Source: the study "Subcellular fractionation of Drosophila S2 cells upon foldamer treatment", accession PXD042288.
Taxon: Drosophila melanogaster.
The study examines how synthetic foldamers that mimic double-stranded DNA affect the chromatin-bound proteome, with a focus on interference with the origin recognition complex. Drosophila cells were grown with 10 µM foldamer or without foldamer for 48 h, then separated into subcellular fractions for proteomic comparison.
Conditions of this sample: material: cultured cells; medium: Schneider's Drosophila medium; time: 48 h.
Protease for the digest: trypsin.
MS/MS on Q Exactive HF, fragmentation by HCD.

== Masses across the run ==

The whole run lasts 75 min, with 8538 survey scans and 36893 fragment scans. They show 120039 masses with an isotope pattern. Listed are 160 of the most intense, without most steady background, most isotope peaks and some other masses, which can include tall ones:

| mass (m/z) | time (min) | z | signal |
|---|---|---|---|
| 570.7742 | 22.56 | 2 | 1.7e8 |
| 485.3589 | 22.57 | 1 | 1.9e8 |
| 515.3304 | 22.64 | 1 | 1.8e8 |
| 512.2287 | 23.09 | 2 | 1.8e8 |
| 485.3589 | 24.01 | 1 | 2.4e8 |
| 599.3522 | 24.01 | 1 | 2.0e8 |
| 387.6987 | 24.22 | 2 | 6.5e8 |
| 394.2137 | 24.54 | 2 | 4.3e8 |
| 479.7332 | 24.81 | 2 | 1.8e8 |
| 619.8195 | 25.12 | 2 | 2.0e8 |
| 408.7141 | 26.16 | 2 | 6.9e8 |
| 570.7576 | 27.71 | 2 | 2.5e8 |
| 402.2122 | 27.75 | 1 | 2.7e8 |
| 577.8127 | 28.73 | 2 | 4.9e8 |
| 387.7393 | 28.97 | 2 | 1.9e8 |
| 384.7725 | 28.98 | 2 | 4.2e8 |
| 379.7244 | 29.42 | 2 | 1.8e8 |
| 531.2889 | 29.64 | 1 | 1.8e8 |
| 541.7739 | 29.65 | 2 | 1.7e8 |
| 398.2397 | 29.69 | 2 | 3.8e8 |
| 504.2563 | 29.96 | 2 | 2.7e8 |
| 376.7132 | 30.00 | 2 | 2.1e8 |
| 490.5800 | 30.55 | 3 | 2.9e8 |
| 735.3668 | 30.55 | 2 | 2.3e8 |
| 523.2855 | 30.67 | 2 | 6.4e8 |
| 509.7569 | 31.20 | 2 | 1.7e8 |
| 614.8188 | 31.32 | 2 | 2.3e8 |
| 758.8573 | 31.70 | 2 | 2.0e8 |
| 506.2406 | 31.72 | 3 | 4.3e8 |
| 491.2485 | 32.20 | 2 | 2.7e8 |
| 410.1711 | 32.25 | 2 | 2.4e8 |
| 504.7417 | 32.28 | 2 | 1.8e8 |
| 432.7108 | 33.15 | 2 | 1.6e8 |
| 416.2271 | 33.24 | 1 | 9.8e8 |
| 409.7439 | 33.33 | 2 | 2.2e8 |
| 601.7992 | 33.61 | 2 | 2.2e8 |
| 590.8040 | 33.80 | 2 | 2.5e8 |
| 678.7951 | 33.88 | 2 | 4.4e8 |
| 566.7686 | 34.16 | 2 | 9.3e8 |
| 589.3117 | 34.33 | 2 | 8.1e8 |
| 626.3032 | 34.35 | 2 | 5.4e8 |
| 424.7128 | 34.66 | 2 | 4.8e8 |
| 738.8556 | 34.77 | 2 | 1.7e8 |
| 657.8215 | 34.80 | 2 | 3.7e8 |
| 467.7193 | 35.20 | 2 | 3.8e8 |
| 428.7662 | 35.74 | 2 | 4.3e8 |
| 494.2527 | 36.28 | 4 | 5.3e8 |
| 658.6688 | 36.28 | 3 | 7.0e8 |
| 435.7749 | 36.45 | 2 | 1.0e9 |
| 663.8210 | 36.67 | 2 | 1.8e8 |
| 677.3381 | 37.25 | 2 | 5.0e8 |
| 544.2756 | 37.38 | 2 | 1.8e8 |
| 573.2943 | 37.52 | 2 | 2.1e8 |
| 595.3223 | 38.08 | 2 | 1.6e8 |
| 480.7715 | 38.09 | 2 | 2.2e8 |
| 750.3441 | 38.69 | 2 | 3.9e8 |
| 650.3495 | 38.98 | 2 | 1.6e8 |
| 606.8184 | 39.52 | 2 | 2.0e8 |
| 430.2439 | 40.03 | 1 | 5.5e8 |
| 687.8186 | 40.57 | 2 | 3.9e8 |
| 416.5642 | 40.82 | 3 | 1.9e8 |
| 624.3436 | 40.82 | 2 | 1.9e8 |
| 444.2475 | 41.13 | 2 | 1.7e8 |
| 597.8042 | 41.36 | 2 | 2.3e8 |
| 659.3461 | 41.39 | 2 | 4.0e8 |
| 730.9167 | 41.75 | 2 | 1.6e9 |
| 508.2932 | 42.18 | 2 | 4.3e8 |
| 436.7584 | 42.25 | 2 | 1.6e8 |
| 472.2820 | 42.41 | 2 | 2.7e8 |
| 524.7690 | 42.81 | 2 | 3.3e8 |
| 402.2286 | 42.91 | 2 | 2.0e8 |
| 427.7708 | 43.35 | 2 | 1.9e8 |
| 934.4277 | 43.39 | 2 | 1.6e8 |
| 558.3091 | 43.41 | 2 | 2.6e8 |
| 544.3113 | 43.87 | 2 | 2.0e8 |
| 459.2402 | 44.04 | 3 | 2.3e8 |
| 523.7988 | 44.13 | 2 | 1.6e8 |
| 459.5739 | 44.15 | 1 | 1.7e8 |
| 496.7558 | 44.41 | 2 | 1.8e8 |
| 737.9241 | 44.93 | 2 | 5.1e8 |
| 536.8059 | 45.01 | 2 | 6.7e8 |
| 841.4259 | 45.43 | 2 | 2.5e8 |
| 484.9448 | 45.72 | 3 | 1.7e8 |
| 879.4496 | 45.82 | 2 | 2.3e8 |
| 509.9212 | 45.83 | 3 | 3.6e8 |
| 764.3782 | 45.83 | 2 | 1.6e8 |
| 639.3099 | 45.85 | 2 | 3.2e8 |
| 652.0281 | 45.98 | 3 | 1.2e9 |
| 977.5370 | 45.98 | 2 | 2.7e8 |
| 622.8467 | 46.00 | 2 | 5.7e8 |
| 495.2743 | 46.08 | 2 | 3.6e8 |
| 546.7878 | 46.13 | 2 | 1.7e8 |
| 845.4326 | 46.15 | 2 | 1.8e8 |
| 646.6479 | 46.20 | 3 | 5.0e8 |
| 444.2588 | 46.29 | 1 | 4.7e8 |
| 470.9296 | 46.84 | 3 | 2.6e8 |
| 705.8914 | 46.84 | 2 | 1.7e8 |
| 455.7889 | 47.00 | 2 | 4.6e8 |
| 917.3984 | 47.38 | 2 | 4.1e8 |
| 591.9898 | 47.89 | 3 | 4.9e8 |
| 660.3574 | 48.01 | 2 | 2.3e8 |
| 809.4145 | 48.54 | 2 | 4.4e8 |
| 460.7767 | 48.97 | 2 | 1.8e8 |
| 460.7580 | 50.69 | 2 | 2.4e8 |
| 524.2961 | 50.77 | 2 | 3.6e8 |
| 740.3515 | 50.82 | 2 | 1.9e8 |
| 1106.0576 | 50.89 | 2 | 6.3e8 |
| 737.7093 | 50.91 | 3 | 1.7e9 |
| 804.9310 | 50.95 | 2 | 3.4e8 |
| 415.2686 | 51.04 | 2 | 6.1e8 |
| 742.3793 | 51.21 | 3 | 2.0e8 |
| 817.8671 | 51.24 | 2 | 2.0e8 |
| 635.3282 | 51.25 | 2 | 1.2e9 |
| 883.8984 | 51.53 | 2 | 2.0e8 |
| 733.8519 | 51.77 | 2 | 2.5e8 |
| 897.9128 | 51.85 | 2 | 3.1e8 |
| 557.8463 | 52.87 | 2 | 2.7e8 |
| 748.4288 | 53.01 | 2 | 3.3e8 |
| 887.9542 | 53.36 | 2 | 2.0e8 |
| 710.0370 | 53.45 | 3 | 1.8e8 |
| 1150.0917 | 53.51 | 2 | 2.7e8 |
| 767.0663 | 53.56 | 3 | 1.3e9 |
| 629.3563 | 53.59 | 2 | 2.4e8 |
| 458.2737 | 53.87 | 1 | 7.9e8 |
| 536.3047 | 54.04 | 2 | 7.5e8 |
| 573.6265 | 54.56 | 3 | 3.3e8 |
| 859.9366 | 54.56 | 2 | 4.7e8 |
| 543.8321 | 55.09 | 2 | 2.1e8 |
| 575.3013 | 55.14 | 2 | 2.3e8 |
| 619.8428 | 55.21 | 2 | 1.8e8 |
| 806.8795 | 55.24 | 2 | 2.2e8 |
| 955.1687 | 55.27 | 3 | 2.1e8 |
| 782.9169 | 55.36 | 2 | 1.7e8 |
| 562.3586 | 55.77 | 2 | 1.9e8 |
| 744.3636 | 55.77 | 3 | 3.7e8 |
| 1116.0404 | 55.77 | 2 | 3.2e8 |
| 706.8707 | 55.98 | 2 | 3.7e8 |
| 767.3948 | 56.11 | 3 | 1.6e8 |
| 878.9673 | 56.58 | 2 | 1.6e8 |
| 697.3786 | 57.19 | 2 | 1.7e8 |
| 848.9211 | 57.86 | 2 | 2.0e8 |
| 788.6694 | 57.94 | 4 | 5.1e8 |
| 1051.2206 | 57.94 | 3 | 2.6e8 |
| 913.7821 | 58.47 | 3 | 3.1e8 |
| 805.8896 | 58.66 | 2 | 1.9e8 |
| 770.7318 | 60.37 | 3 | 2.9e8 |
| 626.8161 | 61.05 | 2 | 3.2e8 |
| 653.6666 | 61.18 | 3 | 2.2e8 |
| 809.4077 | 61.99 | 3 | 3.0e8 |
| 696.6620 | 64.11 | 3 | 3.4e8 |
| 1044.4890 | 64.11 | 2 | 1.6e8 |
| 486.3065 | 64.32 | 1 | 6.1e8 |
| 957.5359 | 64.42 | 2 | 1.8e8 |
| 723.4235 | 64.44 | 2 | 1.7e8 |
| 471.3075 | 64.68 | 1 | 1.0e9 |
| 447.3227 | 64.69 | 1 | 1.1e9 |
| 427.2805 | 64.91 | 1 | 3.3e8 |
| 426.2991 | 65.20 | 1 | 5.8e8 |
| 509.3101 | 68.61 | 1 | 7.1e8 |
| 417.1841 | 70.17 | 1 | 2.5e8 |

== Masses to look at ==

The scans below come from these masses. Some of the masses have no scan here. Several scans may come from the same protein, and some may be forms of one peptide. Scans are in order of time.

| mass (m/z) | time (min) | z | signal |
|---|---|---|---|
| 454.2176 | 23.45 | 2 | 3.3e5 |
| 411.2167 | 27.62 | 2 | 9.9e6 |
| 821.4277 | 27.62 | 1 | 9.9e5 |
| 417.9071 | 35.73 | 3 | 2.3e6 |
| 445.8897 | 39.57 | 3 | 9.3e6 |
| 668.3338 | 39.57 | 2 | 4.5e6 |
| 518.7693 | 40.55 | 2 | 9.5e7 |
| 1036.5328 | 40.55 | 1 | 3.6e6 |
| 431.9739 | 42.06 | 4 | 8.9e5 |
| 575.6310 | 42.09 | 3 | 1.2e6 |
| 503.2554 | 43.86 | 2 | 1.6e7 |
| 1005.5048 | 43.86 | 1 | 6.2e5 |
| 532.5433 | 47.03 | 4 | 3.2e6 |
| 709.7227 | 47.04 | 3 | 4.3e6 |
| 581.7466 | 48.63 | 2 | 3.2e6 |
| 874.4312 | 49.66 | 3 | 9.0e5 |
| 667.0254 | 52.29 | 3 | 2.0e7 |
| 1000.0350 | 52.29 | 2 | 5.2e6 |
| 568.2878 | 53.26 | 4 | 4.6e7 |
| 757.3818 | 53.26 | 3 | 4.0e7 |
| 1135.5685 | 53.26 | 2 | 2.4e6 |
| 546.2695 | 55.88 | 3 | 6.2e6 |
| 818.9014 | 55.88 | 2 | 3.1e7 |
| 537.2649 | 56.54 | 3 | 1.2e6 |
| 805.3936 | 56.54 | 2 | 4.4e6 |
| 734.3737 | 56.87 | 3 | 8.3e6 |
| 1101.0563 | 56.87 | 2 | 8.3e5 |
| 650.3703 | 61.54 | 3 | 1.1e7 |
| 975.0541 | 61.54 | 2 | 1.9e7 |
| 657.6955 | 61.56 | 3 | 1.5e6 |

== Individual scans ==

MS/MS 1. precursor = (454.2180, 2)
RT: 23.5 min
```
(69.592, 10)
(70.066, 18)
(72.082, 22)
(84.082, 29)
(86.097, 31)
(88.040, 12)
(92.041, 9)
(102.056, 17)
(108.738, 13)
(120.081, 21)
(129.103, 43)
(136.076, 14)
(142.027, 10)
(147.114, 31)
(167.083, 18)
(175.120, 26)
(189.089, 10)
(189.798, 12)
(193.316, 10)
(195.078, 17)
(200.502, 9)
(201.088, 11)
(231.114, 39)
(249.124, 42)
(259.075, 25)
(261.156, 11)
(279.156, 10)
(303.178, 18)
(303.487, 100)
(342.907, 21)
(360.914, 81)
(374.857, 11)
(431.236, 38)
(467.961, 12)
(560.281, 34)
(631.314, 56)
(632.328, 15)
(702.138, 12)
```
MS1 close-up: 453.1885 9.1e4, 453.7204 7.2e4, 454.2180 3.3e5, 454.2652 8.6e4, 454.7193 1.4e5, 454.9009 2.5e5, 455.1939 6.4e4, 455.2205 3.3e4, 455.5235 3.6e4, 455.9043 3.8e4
Peak assignments:
175.120  y1
303.178  y2
431.236  y3
560.281  y4
631.314  y5
102.056  a1
249.124  a2
120.081  immonium F
Top candidate: EFAEQQR
Confidence: almost certain
Not ruled out: none close

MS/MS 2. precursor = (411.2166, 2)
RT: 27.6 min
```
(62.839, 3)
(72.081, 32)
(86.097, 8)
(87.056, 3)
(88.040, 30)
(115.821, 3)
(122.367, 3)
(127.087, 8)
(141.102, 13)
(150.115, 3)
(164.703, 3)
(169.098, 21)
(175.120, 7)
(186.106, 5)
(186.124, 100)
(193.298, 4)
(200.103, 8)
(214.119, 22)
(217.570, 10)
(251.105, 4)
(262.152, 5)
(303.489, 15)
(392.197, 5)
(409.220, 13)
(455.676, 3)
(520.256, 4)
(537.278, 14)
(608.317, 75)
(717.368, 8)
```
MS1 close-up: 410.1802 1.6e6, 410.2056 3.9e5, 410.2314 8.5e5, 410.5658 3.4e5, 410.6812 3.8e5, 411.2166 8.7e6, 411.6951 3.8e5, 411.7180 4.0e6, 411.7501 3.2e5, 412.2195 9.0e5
Peak assignments:
175.120  y1
262.152  y2
409.220  y3
537.278  y4
608.317  y5
214.119  b2
392.197  y3-NH3
520.256  y4-NH3
87.056  a1
186.124  a2
200.103  int AQ
72.081  immonium V
Top candidate: NVAQFSR
Confidence: almost certain
Not ruled out: none close

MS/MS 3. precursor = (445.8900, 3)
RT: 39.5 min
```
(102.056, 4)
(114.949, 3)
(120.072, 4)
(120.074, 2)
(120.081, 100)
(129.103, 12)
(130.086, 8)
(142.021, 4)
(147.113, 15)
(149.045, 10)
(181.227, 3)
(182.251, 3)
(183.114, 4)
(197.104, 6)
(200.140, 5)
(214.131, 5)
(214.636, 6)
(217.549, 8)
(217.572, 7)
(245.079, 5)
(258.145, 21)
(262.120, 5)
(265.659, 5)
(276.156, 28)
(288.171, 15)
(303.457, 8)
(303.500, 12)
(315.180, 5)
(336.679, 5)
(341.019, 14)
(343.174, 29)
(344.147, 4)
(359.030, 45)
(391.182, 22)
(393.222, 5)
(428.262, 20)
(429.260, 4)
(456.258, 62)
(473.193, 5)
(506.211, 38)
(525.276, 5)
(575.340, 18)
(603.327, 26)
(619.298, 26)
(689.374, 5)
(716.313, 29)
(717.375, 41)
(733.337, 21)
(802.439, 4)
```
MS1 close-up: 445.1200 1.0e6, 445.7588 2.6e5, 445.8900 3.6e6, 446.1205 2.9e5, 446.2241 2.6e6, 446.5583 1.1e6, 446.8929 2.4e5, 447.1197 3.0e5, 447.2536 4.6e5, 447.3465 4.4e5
Peak assignments:
147.113  y1
276.156  y2
391.182  y3
506.211  y4
619.298  y5
733.337  y6
214.131  b2
343.174  b3
456.258  b4
603.327  b5
717.375  b6
129.103  y1-H2O
130.086  y1-NH3
258.145  y2-H2O
716.313  y6-NH3
197.104  b2-NH3
315.180  a3
428.262  a4
689.374  a6
245.079  int DE
262.120  int FN
344.147  int LDD
473.193  int LDDE
102.056  immonium E
120.081  immonium F
Top candidate: GRELFNLDDEK
Confidence: almost certain
Not ruled out: none close

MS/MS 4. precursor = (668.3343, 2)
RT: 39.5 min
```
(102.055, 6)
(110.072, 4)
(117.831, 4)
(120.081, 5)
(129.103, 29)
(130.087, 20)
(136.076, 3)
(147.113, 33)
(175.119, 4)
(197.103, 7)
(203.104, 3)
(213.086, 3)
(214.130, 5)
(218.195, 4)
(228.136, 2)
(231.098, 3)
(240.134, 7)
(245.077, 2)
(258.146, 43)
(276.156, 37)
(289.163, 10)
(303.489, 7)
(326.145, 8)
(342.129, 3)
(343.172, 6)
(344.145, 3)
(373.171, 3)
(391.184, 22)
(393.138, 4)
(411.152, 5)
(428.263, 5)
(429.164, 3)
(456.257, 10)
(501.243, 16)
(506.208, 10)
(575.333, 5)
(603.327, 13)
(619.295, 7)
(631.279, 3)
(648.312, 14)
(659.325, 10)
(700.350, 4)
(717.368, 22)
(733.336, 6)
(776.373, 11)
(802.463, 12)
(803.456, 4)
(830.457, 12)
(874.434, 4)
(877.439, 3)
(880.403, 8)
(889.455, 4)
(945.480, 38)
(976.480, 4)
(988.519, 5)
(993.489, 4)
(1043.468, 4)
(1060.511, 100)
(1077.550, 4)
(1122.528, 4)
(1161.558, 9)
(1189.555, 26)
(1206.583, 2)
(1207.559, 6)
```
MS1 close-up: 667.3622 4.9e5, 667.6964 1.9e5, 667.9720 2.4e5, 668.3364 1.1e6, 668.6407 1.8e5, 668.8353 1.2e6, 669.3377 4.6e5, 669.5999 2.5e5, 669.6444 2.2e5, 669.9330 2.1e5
Same neutral mass as scan 3, at another charge and at about the same time. Recurring here: that scan's b5, b6, y1, y2, y3, y4, y5 and y6.
Peak assignments:
147.113  y1
276.156  y2
391.184  y3
506.208  y4
619.295  y5
733.336  y6
880.403  y7
993.489  y8
1122.528  y9
214.130  b2
343.172  b3
456.257  b4
603.327  b5
717.368  b6
830.457  b7
945.480  b8
1060.511  b9
1189.555  b10
129.103  y1-H2O
130.087  y1-NH3
258.146  y2-H2O
373.171  y3-H2O
197.103  b2-NH3
326.145  b3-NH3
700.350  b6-NH3
1043.468  b9-NH3
428.263  a4
575.333  a5
802.463  a7
1161.558  a10
659.325  prec-H2O(2+)
228.136  int NL
245.077  int DE
344.145  int LDD
102.055  immonium E
120.081  immonium F
Top candidate: GRELFNLDDEK
Confidence: almost certain
Not ruled out: none close
Apparently also in the isolation window: EETSLQFPDNR (2+, m/z 668.31): y1 175.119, y2 289.163, y4 501.243, y5 648.312, y6 776.373, y7 889.455, y8 976.480, y10 1206.583

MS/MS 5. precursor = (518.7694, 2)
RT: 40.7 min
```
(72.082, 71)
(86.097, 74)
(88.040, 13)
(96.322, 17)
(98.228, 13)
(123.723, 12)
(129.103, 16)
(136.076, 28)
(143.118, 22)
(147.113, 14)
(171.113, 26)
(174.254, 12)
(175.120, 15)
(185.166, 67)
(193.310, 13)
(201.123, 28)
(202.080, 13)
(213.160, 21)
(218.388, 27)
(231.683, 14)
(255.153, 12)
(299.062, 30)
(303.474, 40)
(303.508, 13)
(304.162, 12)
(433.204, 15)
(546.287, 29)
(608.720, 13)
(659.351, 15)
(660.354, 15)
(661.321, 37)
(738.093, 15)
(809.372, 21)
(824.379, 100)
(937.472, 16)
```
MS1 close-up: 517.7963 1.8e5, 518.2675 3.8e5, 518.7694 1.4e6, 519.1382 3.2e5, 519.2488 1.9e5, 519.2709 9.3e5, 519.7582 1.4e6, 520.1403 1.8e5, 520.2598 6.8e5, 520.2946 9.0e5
Peak assignments:
175.120  y1
304.162  y2
433.204  y3
546.287  y4
661.321  y5
824.379  y6
937.472  y7
213.160  b2
185.166  a2
72.082  immonium V
86.097  immonium L/I
88.040  immonium D
136.076  immonium Y
Top candidate: VLYDLEER
Confidence: almost certain
Not ruled out: none close

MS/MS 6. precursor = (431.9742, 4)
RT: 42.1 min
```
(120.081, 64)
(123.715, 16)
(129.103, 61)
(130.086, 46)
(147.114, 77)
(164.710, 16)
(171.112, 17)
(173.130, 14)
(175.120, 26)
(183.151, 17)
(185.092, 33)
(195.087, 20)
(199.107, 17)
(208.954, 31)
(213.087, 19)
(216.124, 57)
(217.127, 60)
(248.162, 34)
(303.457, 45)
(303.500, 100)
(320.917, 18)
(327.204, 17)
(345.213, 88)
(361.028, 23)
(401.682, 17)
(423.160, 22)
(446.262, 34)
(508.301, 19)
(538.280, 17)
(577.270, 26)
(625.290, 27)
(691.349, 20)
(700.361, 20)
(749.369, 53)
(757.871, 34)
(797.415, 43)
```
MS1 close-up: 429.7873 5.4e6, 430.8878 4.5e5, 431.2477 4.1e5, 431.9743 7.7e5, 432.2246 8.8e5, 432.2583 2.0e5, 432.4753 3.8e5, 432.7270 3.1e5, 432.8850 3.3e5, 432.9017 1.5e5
Peak assignments:
147.114  y1
248.162  y2
345.213  y3
446.262  y4
797.415  y7
700.361  y13(2+)
757.871  y14(2+)
577.270  b6
129.103  y1-H2O
130.086  y1-NH3
327.204  y3-H2O
691.349  y13-H2O(2+)
749.369  y14-NH3(2+)
183.151  a2
171.112  int TP-CO
185.092  int PD-CO
195.087  int GH
199.107  int TP
213.087  int PD
120.081  immonium F
Top candidate: LPDGGHLTHGFFTPTK
Confidence: almost certain
Not ruled out: none close

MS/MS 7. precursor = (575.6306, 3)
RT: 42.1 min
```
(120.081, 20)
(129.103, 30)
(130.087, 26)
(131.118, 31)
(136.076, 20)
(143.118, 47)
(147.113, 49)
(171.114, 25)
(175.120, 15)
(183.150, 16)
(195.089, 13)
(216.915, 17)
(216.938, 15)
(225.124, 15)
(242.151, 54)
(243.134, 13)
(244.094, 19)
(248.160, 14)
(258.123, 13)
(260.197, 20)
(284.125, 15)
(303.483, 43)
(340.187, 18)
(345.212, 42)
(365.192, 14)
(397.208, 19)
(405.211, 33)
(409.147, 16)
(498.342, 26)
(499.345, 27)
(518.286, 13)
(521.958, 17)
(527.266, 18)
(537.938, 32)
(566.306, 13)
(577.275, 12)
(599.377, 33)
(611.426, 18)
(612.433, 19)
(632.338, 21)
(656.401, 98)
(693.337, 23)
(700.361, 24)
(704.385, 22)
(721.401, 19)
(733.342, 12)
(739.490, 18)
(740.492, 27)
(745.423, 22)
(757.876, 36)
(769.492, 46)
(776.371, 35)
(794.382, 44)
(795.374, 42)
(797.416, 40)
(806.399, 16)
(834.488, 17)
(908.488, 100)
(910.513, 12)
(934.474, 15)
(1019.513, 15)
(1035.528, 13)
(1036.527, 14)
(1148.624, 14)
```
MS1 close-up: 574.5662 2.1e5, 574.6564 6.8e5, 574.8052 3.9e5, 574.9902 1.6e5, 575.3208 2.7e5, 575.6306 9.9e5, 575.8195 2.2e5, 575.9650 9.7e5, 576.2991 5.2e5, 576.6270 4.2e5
The same neutral mass as scan 6, in a different charge state and at about the same time. Recurring here: scan 6's b6, y1, y2, y3, y7, y13(2+) and y14(2+).
Peak assignments:
147.113  y1
248.160  y2
345.212  y3
797.416  y7
934.474  y8
1035.528  y9
1148.624  y10
700.361  y13(2+)
757.876  y14(2+)
806.399  y15(2+)
537.938  y15(3+)
577.275  b6
129.103  y1-H2O
130.087  y1-NH3
566.306  y10-NH3(2+)
183.150  a2
365.192  int GGHL
120.081  immonium F
1036.527  y9 13C
Top candidate: LPDGGHLTHGFFTPTK
Confidence: almost certain
Not ruled out: none close

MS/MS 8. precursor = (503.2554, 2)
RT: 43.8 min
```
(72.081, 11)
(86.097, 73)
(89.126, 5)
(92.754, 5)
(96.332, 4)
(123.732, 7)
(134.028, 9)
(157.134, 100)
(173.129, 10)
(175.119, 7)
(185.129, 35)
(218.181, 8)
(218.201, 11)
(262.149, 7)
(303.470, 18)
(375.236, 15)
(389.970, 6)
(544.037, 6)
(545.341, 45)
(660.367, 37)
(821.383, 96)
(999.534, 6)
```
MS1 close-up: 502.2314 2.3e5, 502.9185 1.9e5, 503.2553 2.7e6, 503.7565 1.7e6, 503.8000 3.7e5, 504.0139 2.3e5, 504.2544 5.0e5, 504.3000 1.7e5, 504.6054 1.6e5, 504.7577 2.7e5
Peak assignments:
175.119  y1
262.149  y2
375.236  y3
545.341  y5
660.367  y6
821.383  y7
185.129  b2
157.134  a2
86.097  immonium L/I
Top candidate: ALC[+58.0055]DGLISR
Confidence: highly likely
Not ruled out: none close

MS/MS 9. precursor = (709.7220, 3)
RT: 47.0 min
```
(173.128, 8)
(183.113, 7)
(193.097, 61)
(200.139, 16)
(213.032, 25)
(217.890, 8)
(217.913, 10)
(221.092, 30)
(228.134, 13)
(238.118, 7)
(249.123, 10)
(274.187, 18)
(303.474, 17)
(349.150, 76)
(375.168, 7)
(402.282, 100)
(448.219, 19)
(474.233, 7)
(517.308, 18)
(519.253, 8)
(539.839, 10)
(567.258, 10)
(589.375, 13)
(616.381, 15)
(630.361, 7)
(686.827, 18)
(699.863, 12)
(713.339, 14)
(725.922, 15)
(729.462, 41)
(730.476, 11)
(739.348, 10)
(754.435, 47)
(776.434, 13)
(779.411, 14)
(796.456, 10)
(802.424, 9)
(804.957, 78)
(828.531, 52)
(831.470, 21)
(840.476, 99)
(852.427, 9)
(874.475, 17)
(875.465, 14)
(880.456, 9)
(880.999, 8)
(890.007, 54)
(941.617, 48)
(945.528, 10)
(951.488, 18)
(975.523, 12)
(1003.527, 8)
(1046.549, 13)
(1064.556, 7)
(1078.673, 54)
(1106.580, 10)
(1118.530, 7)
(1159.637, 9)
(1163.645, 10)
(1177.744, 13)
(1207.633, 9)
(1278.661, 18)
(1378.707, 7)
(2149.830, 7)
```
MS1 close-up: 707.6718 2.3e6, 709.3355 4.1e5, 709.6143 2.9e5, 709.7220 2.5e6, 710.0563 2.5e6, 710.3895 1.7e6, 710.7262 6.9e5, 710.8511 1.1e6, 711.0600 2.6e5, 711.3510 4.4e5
Peak assignments:
402.282  y3
517.308  y4
616.381  y5
729.462  y6
828.531  y7
941.617  y8
1078.673  y9
539.839  y9(2+)
1177.744  y10
589.375  y10(2+)
725.922  y13(2+)
754.435  y14(2+)
804.957  y15(2+)
840.476  y16(2+)
890.007  y17(2+)
221.092  b2
349.150  b3
448.219  b4
519.253  b5
831.470  y16-H2O(2+)
880.999  y17-H2O(2+)
945.528  y18-NH3(2+)
193.097  a2
200.139  int QV-CO
228.134  int QV
Top candidate: GYQVATGGTDVHLVLVDVRK
Confidence: almost certain
Not ruled out: none close

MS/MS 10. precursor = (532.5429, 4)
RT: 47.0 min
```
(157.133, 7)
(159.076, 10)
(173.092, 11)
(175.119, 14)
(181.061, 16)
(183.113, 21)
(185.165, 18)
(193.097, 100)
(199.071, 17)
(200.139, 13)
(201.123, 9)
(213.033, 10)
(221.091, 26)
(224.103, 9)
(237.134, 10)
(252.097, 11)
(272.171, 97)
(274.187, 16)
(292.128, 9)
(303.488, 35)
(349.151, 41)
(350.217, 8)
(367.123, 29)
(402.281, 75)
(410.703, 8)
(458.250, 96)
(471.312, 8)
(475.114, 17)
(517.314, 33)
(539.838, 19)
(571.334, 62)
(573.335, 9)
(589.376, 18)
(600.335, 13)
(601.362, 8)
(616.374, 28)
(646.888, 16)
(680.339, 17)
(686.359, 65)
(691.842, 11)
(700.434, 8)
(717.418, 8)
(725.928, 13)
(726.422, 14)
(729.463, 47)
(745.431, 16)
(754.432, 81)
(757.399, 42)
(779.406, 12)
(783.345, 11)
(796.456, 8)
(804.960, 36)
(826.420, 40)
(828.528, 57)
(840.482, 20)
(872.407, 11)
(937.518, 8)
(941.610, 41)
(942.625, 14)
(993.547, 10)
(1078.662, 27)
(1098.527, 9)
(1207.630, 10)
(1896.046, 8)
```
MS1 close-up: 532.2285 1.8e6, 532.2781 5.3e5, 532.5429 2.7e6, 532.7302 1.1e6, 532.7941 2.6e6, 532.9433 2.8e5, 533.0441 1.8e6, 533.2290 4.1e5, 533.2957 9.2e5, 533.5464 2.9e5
Same neutral mass as scan 9, at another charge and at about the same time. Recurring here: that scan's y8, y9, y9(2+), y10(2+), y13(2+), y14(2+), y15(2+) and y16(2+).
Peak assignments:
402.281  y3
517.314  y4
616.374  y5
729.463  y6
828.528  y7
941.610  y8
471.312  y8(2+)
1078.662  y9
539.838  y9(2+)
589.376  y10(2+)
646.888  y11(2+)
725.928  y13(2+)
754.432  y14(2+)
804.960  y15(2+)
840.482  y16(2+)
221.091  b2
349.151  b3
717.418  y13-NH3(2+)
745.431  y14-H2O(2+)
796.456  y15-NH3(2+)
193.097  a2
159.076  int TG
173.092  int AT
237.134  int VH
292.128  int YQ
350.217  int VHL
Top candidate: GYQVATGGTDVHLVLVDVRK
Confidence: almost certain
Not ruled out: none close

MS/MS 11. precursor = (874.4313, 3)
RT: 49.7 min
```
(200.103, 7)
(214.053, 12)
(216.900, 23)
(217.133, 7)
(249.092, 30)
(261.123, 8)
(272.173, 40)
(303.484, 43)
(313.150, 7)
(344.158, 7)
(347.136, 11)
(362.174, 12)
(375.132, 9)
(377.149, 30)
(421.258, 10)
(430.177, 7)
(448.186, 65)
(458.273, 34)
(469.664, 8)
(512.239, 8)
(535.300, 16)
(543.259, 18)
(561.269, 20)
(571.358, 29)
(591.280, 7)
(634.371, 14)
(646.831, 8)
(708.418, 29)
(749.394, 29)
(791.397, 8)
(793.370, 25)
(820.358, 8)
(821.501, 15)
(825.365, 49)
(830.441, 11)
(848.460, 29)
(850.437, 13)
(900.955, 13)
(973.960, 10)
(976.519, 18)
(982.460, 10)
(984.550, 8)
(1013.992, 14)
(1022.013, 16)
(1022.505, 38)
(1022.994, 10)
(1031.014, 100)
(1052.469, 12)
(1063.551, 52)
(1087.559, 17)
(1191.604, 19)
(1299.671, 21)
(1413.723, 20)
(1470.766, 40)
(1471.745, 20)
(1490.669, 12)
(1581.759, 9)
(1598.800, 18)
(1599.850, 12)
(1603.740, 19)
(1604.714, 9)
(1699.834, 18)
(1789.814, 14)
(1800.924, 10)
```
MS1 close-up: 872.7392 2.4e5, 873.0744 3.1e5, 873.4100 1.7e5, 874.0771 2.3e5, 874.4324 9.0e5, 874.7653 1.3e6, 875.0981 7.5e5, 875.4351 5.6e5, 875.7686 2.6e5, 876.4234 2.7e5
Peak assignments:
272.173  y2
458.273  y4
571.358  y5
708.418  y6
821.501  y7
984.550  y8
1299.671  y11
1413.723  y12
1470.766  y13
1598.800  y14
1699.834  y15
850.437  y15(2+)
1800.924  y16
900.955  y16(2+)
1031.014  y18(2+)
1087.559  y19(2+)
249.092  b2
377.149  b3
448.186  b4
561.269  b5
1581.759  y14-NH3
791.397  y14-NH3(2+)
973.960  y17-NH3(2+)
1022.013  y18-H2O(2+)
1022.505  y18-NH3(2+)
313.150  b3-CH4SO
430.177  b4-H2O
543.259  b5-H2O
200.103  int QA
261.123  int PY
362.174  int PYT
591.280  int PYTTQ
Top candidate: TM(ox)QALPYTTQGNSNNYLHLSVPR
Confidence: more likely than not
Not ruled out: none close

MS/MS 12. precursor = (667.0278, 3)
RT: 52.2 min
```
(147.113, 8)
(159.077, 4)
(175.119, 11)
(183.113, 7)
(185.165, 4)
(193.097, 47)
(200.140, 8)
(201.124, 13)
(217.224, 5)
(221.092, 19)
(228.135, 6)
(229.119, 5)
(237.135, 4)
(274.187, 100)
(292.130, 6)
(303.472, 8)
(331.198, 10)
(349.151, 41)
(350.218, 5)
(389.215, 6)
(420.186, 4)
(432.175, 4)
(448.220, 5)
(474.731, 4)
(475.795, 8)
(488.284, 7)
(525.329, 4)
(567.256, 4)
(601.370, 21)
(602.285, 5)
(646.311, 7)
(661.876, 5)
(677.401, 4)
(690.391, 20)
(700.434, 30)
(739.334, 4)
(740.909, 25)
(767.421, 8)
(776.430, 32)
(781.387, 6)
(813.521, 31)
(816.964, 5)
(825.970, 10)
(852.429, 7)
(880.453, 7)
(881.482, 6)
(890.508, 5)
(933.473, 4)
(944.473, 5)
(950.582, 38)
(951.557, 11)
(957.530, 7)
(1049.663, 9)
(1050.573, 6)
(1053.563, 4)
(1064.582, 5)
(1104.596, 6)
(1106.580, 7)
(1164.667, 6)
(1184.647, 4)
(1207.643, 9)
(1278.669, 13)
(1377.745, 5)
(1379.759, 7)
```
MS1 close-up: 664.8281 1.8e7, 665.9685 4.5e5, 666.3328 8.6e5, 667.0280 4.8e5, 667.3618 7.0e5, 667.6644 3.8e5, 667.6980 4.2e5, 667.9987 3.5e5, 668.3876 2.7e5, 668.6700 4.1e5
Against scan 10, this peptide measures about 128.08 Da lighter. The peaks in common include that scan's b2 and b3. Shifted by that mass: scan 10's y5 to 488.284 (y4 here), y6 to 601.370 (y5 here), y7 to 700.434 (y6 here), y8 to 813.521 (y7 here), y9 to 950.582 (y8 here).
Peak assignments:
175.119  y1
274.187  y2
389.215  y3
488.284  y4
601.370  y5
700.434  y6
813.521  y7
950.582  y8
475.795  y8(2+)
1049.663  y9
525.329  y9(2+)
1164.667  y10
661.876  y12(2+)
1379.759  y13
690.391  y13(2+)
740.909  y14(2+)
776.430  y15(2+)
825.970  y16(2+)
221.092  b2
349.151  b3
448.220  b4
767.421  y15-H2O(2+)
816.964  y16-H2O(2+)
881.482  y17-NH3(2+)
602.285  b6-H2O
193.097  a2
159.077  int TG
200.140  int QV-CO
228.135  int QV
237.135  int VH
292.130  int YQ
350.218  int VHL
Top candidate: GYQVATGGTDVHLVLVDVR
Confidence: almost certain
Not ruled out: none close

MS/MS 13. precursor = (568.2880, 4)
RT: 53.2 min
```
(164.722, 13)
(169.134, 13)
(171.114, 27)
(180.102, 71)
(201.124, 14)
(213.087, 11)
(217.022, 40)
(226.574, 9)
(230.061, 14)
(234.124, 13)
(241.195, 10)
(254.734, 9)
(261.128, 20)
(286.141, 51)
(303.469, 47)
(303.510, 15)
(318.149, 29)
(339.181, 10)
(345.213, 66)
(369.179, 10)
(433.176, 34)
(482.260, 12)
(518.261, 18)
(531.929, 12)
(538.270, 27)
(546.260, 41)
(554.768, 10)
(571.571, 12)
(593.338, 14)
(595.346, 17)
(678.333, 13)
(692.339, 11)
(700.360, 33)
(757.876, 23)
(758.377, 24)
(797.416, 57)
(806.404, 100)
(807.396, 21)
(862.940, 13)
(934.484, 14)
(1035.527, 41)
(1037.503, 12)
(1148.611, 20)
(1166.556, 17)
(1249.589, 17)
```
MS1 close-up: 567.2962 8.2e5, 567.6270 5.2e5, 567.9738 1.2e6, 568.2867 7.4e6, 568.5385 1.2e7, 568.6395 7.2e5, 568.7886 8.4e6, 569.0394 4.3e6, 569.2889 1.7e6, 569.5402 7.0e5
Relative to scan 7, the neutral mass is about 545.25 Da heavier. Shared peaks include scan 7's y3, y7, y8, y9, y10, y13(2+), y14(2+) and y15(2+).
Peak assignments:
345.213  y3
593.338  y5
797.416  y7
934.484  y8
1035.527  y9
518.261  y9(2+)
1148.611  y10
700.360  y13(2+)
757.876  y14(2+)
806.404  y15(2+)
862.940  y16(2+)
261.128  b2
318.149  b3
546.260  b5
482.260  b5-CH4SO
595.346  b6-CH4SO
171.114  int GL
213.087  int PD
286.141  int GLD
433.176  int M(ox)GLD
758.377  y14(2+) 13C
Top candidate: IM(ox)GLDLPDGGHLTHGFFTPTK
Confidence: almost certain
Not ruled out: none close

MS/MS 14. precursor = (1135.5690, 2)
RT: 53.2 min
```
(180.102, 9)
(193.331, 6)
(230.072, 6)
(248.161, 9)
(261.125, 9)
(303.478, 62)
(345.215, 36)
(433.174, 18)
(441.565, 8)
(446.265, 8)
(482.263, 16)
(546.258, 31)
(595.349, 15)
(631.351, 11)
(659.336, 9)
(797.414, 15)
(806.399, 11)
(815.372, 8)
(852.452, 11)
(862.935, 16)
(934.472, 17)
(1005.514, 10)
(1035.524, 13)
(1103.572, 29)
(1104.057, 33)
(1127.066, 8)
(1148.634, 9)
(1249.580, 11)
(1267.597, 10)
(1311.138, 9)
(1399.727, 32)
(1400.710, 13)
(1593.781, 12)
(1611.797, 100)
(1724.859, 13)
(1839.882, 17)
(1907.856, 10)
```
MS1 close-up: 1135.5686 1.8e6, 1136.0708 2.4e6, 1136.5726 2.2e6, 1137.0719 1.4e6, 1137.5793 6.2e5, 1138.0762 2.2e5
Same neutral mass as scan 13, in a different charge state and at about the same time. The peaks in common include that scan's b2, b5, y3, y7, y8, y9, y15(2+) and y16(2+).
Peak assignments:
248.161  y2
345.215  y3
446.265  y4
797.414  y7
934.472  y8
1035.524  y9
1399.727  y13
1611.797  y15
806.399  y15(2+)
1724.859  y16
862.935  y16(2+)
1839.882  y17
1005.514  y19(2+)
261.125  b2
546.258  b5
659.336  b6
1593.781  y15-H2O
482.263  b5-CH4SO
631.351  a6
1103.572  prec-CH4SO(2+)
1127.066  prec-NH3(2+)
433.174  int M(ox)GLD
Top candidate: IM(ox)GLDLPDGGHLTHGFFTPTK
Confidence: almost certain
Not ruled out: none close

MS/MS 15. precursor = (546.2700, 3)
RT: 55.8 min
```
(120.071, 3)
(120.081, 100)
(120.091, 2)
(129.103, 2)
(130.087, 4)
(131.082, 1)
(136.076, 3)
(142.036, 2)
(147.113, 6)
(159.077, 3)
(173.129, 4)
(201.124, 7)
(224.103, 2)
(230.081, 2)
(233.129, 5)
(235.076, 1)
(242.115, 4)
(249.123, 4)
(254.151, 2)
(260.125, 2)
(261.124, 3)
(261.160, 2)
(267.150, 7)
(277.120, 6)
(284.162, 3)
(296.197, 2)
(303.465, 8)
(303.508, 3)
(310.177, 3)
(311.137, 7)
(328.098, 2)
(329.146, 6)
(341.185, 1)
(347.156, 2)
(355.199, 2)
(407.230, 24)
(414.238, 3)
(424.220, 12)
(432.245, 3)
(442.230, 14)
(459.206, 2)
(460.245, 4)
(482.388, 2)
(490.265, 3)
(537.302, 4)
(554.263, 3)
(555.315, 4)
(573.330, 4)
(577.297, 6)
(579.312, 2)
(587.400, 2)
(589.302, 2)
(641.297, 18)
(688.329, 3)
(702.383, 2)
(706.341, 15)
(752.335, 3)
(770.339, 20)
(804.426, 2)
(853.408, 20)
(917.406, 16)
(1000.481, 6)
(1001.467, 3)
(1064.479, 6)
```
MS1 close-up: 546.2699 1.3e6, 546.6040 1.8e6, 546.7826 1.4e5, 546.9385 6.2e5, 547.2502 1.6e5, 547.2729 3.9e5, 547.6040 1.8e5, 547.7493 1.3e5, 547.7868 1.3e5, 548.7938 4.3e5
Peak assignments:
147.113  y1
310.177  y2
407.230  y3
554.263  y4
641.297  y5
770.339  y6
917.406  y7
459.206  y7(2+)
1064.479  y8
201.124  b2
460.245  b5
573.330  b6
129.103  y1-H2O
130.087  y1-NH3
490.265  y4-CH4SO
577.297  y5-CH4SO
706.341  y6-CH4SO
752.335  y6-H2O
853.408  y7-CH4SO
1000.481  y8-CH4SO
254.151  b3-H2O
355.199  b4-H2O
442.230  b5-H2O
555.315  b6-H2O
702.383  b7-H2O
173.129  a2
432.245  a5
131.082  int SA-CO
159.077  int SA
233.129  int PY-CO
235.076  int SM(ox)
242.115  int SAT-H2O
249.123  int FE-CO
260.125  int SAT
261.124  int PY
261.160  int IF
277.120  int FE
347.156  int SATS
120.081  immonium F
136.076  immonium Y
Top candidate: ISATSIFFESM(ox)PYK
Confidence: almost certain
Not ruled out: none close

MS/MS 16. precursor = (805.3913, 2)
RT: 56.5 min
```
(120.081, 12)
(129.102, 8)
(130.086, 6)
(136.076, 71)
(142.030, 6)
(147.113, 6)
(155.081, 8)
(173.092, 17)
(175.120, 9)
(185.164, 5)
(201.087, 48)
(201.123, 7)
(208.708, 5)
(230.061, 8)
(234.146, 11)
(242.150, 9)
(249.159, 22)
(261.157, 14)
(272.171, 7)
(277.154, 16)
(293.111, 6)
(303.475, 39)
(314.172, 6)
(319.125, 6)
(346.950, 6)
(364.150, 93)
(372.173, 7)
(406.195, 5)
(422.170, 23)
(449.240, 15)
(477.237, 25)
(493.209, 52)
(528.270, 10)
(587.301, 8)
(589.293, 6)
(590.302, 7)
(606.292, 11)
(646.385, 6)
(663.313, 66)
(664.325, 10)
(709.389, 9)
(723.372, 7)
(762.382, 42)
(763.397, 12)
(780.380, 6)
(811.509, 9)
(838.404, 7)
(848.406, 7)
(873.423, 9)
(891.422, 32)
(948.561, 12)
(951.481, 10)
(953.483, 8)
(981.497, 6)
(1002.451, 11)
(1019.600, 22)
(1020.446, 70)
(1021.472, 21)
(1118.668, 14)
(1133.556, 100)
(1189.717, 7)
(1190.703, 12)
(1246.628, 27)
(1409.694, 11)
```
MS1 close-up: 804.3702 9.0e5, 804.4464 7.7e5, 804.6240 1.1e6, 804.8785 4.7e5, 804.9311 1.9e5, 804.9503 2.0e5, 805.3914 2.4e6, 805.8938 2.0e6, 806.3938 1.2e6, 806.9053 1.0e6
Peak assignments:
147.113  y1
261.157  y2
422.170  y3
493.209  y4
606.292  y5
663.313  y6
762.382  y7
891.422  y8
1133.556  y10
1246.628  y11
1409.694  y12
201.087  b2
364.150  b3
477.237  b4
848.406  b7
129.102  y1-H2O
130.086  y1-NH3
873.423  y8-H2O
1002.451  y9-H2O
173.092  a2
449.240  a4
242.150  int GIA
249.159  int YI-CO
277.154  int YI
293.111  int EY
406.195  int EYI
136.076  immonium Y
Top candidate: AEYILEEVGIAC[+58.0055]NK
Confidence: highly likely
Not ruled out: none close
Apparently also in the isolation window: GPYTAVAHALEIIPR (2+, m/z 804.45): b2 155.081, y1 175.120, y2 272.171, y7 811.509, y8 948.561, y9 1019.600, y10 1118.668

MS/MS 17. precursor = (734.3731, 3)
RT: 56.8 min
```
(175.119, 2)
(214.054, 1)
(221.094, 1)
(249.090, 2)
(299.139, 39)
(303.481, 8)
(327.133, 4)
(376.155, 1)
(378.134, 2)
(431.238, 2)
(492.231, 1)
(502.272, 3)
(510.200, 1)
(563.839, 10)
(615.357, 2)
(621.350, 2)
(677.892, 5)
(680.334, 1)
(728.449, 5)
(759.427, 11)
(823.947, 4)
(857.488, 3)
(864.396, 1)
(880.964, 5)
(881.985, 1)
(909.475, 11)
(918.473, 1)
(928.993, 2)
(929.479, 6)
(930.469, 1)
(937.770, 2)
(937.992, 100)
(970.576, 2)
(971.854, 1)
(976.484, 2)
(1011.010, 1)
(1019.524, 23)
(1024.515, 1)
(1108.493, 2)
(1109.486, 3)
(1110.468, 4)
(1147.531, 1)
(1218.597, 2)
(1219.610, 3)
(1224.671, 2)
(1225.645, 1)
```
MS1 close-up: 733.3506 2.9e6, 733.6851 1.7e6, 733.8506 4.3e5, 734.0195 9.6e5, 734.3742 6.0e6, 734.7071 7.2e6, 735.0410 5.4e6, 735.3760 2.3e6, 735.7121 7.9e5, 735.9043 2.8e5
Peak assignments:
175.119  y1
431.238  y3
502.272  y4
615.357  y5
728.449  y6
857.488  y7
970.576  y8
563.839  y9(2+)
621.350  y10(2+)
677.892  y11(2+)
759.427  y12(2+)
823.947  y13(2+)
880.964  y14(2+)
909.475  y15(2+)
937.992  y16(2+)
1019.524  y17(2+)
327.133  b2
1224.671  y10-NH3
928.993  y16-H2O(2+)
929.479  y16-NH3(2+)
1011.010  y17-NH3(2+)
299.139  a2
221.094  int YG
Top candidate: YYGGNEYIDRIELLAQQR
Confidence: almost certain
Not ruled out: none close

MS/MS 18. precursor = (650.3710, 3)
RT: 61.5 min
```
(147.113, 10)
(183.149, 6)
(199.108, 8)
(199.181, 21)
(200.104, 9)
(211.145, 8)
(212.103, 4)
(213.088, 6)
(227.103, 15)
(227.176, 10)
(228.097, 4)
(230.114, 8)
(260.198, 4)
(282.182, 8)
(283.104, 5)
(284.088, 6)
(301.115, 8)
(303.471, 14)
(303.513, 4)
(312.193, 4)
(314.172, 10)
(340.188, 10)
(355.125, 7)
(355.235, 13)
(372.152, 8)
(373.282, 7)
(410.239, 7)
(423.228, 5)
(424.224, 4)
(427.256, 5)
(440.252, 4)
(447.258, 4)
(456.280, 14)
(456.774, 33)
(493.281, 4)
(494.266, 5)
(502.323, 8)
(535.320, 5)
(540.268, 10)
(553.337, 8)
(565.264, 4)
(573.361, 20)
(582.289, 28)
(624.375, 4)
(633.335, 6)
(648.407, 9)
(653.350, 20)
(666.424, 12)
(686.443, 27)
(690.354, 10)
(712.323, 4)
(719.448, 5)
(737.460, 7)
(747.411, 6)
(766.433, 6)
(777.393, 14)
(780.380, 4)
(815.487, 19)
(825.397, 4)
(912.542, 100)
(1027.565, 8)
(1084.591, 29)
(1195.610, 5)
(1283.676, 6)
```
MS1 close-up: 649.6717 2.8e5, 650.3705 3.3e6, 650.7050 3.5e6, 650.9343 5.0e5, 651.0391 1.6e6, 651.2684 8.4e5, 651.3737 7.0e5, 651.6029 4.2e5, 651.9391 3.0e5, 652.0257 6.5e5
Peak assignments:
147.113  y1
260.198  y2
373.282  y3
502.323  y4
573.361  y5
686.443  y6
815.487  y7
912.542  y8
456.774  y8(2+)
1027.565  y9
1084.591  y10
1283.676  y12
747.411  y14(2+)
227.176  b2
355.235  b3
456.280  b4
553.337  b5
666.424  b6
737.460  b7
1195.610  y11-NH3
633.335  y12-H2O(2+)
535.320  b5-H2O
648.407  b6-H2O
719.448  b7-H2O
199.181  a2
183.149  int PL-CO
199.108  int TP
200.104  int AQ
211.145  int PL
212.103  int QT-H2O
213.088  int DP
227.103  int PE
230.114  int QT
282.182  int PLA
301.115  int QGD
312.193  int TPL
314.172  int ELA
340.188  int PEL
372.152  int AQGD
410.239  int PLAQ
427.256  int LAEL
440.252  int LQTP
540.268  int PELAE
582.289  int PLAQGD
653.350  int PELAEL
Top candidate: LLQTPLAQGDPELAELIK
Confidence: almost certain
Not ruled out: none close

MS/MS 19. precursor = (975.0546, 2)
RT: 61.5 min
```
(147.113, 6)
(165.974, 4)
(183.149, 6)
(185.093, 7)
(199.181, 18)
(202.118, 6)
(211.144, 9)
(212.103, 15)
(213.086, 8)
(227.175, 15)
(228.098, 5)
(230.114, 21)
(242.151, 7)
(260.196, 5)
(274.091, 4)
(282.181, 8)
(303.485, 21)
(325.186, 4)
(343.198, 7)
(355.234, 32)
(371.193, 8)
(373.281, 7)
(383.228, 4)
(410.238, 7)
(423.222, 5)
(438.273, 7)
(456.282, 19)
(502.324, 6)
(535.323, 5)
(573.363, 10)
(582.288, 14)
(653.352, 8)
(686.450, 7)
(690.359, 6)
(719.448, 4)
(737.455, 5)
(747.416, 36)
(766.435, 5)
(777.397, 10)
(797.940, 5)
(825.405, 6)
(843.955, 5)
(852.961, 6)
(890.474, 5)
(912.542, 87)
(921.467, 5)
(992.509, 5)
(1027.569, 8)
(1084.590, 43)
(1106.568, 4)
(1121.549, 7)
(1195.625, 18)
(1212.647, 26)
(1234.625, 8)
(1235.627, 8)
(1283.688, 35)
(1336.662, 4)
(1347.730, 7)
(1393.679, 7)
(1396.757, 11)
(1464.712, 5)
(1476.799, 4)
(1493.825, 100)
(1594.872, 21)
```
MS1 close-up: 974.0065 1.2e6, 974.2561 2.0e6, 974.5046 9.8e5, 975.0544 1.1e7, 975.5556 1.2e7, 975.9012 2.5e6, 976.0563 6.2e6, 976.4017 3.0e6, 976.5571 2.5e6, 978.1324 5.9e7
The same neutral mass as scan 18, at another charge and at about the same time. The peaks in common include that scan's y4, y5, y6, y8, y9, y10, y12 and y14(2+).
Peak assignments:
147.113  y1
260.196  y2
373.281  y3
502.324  y4
573.363  y5
686.450  y6
912.542  y8
1027.569  y9
1084.590  y10
1212.647  y11
1283.688  y12
1493.825  y14
747.416  y14(2+)
1594.872  y15
797.940  y15(2+)
227.175  b2
355.234  b3
456.282  b4
737.455  b7
1195.625  y11-NH3
1476.799  y14-NH3
852.961  y16-H2O(2+)
438.273  b4-H2O
535.323  b5-H2O
719.448  b7-H2O
199.181  a2
183.149  int PL-CO
185.093  int DP-CO
202.118  int QT-CO
211.144  int PL
212.103  int QT-H2O
213.086  int DP
230.114  int QT
242.151  int LQ
282.181  int PLA
325.186  int LQT-H2O
343.198  int LQT
383.228  int TPLA
410.238  int PLAQ
582.288  int PLAQGD
653.352  int PELAEL
Top candidate: LLQTPLAQGDPELAELIK
Confidence: almost certain
Not ruled out: none close

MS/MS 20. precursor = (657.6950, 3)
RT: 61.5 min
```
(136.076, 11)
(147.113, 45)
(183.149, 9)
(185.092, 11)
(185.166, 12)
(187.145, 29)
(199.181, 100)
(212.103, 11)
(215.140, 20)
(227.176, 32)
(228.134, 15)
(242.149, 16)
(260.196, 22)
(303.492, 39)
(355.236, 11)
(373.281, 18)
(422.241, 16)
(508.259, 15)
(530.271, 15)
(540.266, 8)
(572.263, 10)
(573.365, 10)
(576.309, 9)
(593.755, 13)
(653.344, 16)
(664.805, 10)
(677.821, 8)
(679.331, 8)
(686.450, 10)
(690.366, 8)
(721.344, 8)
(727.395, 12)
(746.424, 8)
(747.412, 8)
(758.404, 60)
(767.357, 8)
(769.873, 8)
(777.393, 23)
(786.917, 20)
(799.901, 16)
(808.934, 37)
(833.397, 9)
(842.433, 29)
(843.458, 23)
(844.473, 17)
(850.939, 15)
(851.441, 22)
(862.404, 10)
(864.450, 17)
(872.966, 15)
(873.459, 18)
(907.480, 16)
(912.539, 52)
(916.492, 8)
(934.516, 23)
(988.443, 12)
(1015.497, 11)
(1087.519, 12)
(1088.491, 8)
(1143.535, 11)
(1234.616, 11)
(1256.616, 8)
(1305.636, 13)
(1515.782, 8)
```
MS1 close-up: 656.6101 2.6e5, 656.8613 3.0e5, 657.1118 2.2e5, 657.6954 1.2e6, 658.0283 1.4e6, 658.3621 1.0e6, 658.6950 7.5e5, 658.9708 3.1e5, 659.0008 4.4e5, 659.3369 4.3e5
Relative to scan 19, this peptide measures about 21.97 Da heavier. Shared peaks include that scan's b2, b3, y1, y2, y3, y5, y6 and y8. Shifted by that mass, divided by the ion's charge: that scan's y11 to 1234.616, y14 to 1515.782, y14(2+) to 758.404, y15(2+) to 808.934.
Peak assignments:
147.113  y1
260.196  y2
373.281  y3
187.145  y3(2+)
573.365  y5
686.450  y6
912.539  y8
1234.616  y11
653.344  y12(2+)
1515.782  y14
758.404  y14(2+)
808.934  y15(2+)
872.966  y16(2+)
227.176  b2
355.236  b3
864.450  y16-NH3(2+)
199.181  a2
242.149  int LQ
540.266  int PELAE
Top candidate: LLQTPLAQGDPELAELIK, carrying a sodium ion in place of a proton (+21.982 Da) at an undetermined site
Confidence: highly likely
Not ruled out: none close

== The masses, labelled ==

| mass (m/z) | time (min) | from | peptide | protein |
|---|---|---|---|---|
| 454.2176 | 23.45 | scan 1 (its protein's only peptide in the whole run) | EFAEQQR | Cp190 (rests on one peptide) |
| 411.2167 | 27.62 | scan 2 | NVAQFSR | Shmt |
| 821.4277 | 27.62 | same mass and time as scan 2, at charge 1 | NVAQFSR | Shmt |
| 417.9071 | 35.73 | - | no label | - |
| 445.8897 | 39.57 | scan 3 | GRELFNLDDEK | Shmt |
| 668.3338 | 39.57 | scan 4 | GRELFNLDDEK | Shmt |
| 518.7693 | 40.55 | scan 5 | VLYDLEER | Shmt |
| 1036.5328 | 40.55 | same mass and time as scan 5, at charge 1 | VLYDLEER | Shmt |
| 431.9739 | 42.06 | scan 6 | LPDGGHLTHGFFTPTK | Shmt |
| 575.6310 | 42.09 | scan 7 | LPDGGHLTHGFFTPTK | Shmt |
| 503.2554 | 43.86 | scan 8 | ALC[+58.0055]DGLISR | Shmt |
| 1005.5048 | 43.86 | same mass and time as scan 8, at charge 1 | ALC[+58.0055]DGLISR | Shmt |
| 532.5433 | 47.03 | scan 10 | GYQVATGGTDVHLVLVDVRK | Shmt |
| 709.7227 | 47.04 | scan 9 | GYQVATGGTDVHLVLVDVRK | Shmt |
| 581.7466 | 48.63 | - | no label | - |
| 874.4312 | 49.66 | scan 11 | TM(ox)QALPYTTQGNSNNYLHLSVPR (uncertain) | - |
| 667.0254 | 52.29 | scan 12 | GYQVATGGTDVHLVLVDVR | Shmt |
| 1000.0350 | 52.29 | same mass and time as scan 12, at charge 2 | GYQVATGGTDVHLVLVDVR | Shmt |
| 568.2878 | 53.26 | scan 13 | IM(ox)GLDLPDGGHLTHGFFTPTK | Shmt |
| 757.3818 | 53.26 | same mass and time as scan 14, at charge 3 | IM(ox)GLDLPDGGHLTHGFFTPTK | Shmt |
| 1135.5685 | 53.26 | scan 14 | IM(ox)GLDLPDGGHLTHGFFTPTK | Shmt |
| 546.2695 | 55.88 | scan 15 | ISATSIFFESM(ox)PYK | Shmt |
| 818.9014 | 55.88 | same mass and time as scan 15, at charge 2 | ISATSIFFESM(ox)PYK | Shmt |
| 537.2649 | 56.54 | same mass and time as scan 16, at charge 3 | AEYILEEVGIAC[+58.0055]NK | Shmt |
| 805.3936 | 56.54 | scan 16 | AEYILEEVGIAC[+58.0055]NK | Shmt |
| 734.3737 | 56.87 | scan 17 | YYGGNEYIDRIELLAQQR | Shmt |
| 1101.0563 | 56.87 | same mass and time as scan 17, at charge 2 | YYGGNEYIDRIELLAQQR | Shmt |
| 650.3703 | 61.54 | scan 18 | LLQTPLAQGDPELAELIK | Shmt |
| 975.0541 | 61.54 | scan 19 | LLQTPLAQGDPELAELIK | Shmt |
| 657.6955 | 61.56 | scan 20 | LLQTPLAQGDPELAELIK with a sodium ion in place of a proton (+21.982 Da); the site is not settled | Shmt |

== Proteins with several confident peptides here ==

- Scans 2, 3, 4, 5, 6, 7, 8, 9, 10, 12, 13, 14, 15, 16, 17, 18, 19 and 20: 12 peptides of Serine hydroxymethyltransferase (Shmt, Q9W457). These scans cover residues 76-93, 137-165, 193-213, 215-228, 338-345, 391-419, 427-440 and 521-527 of its 537 residues.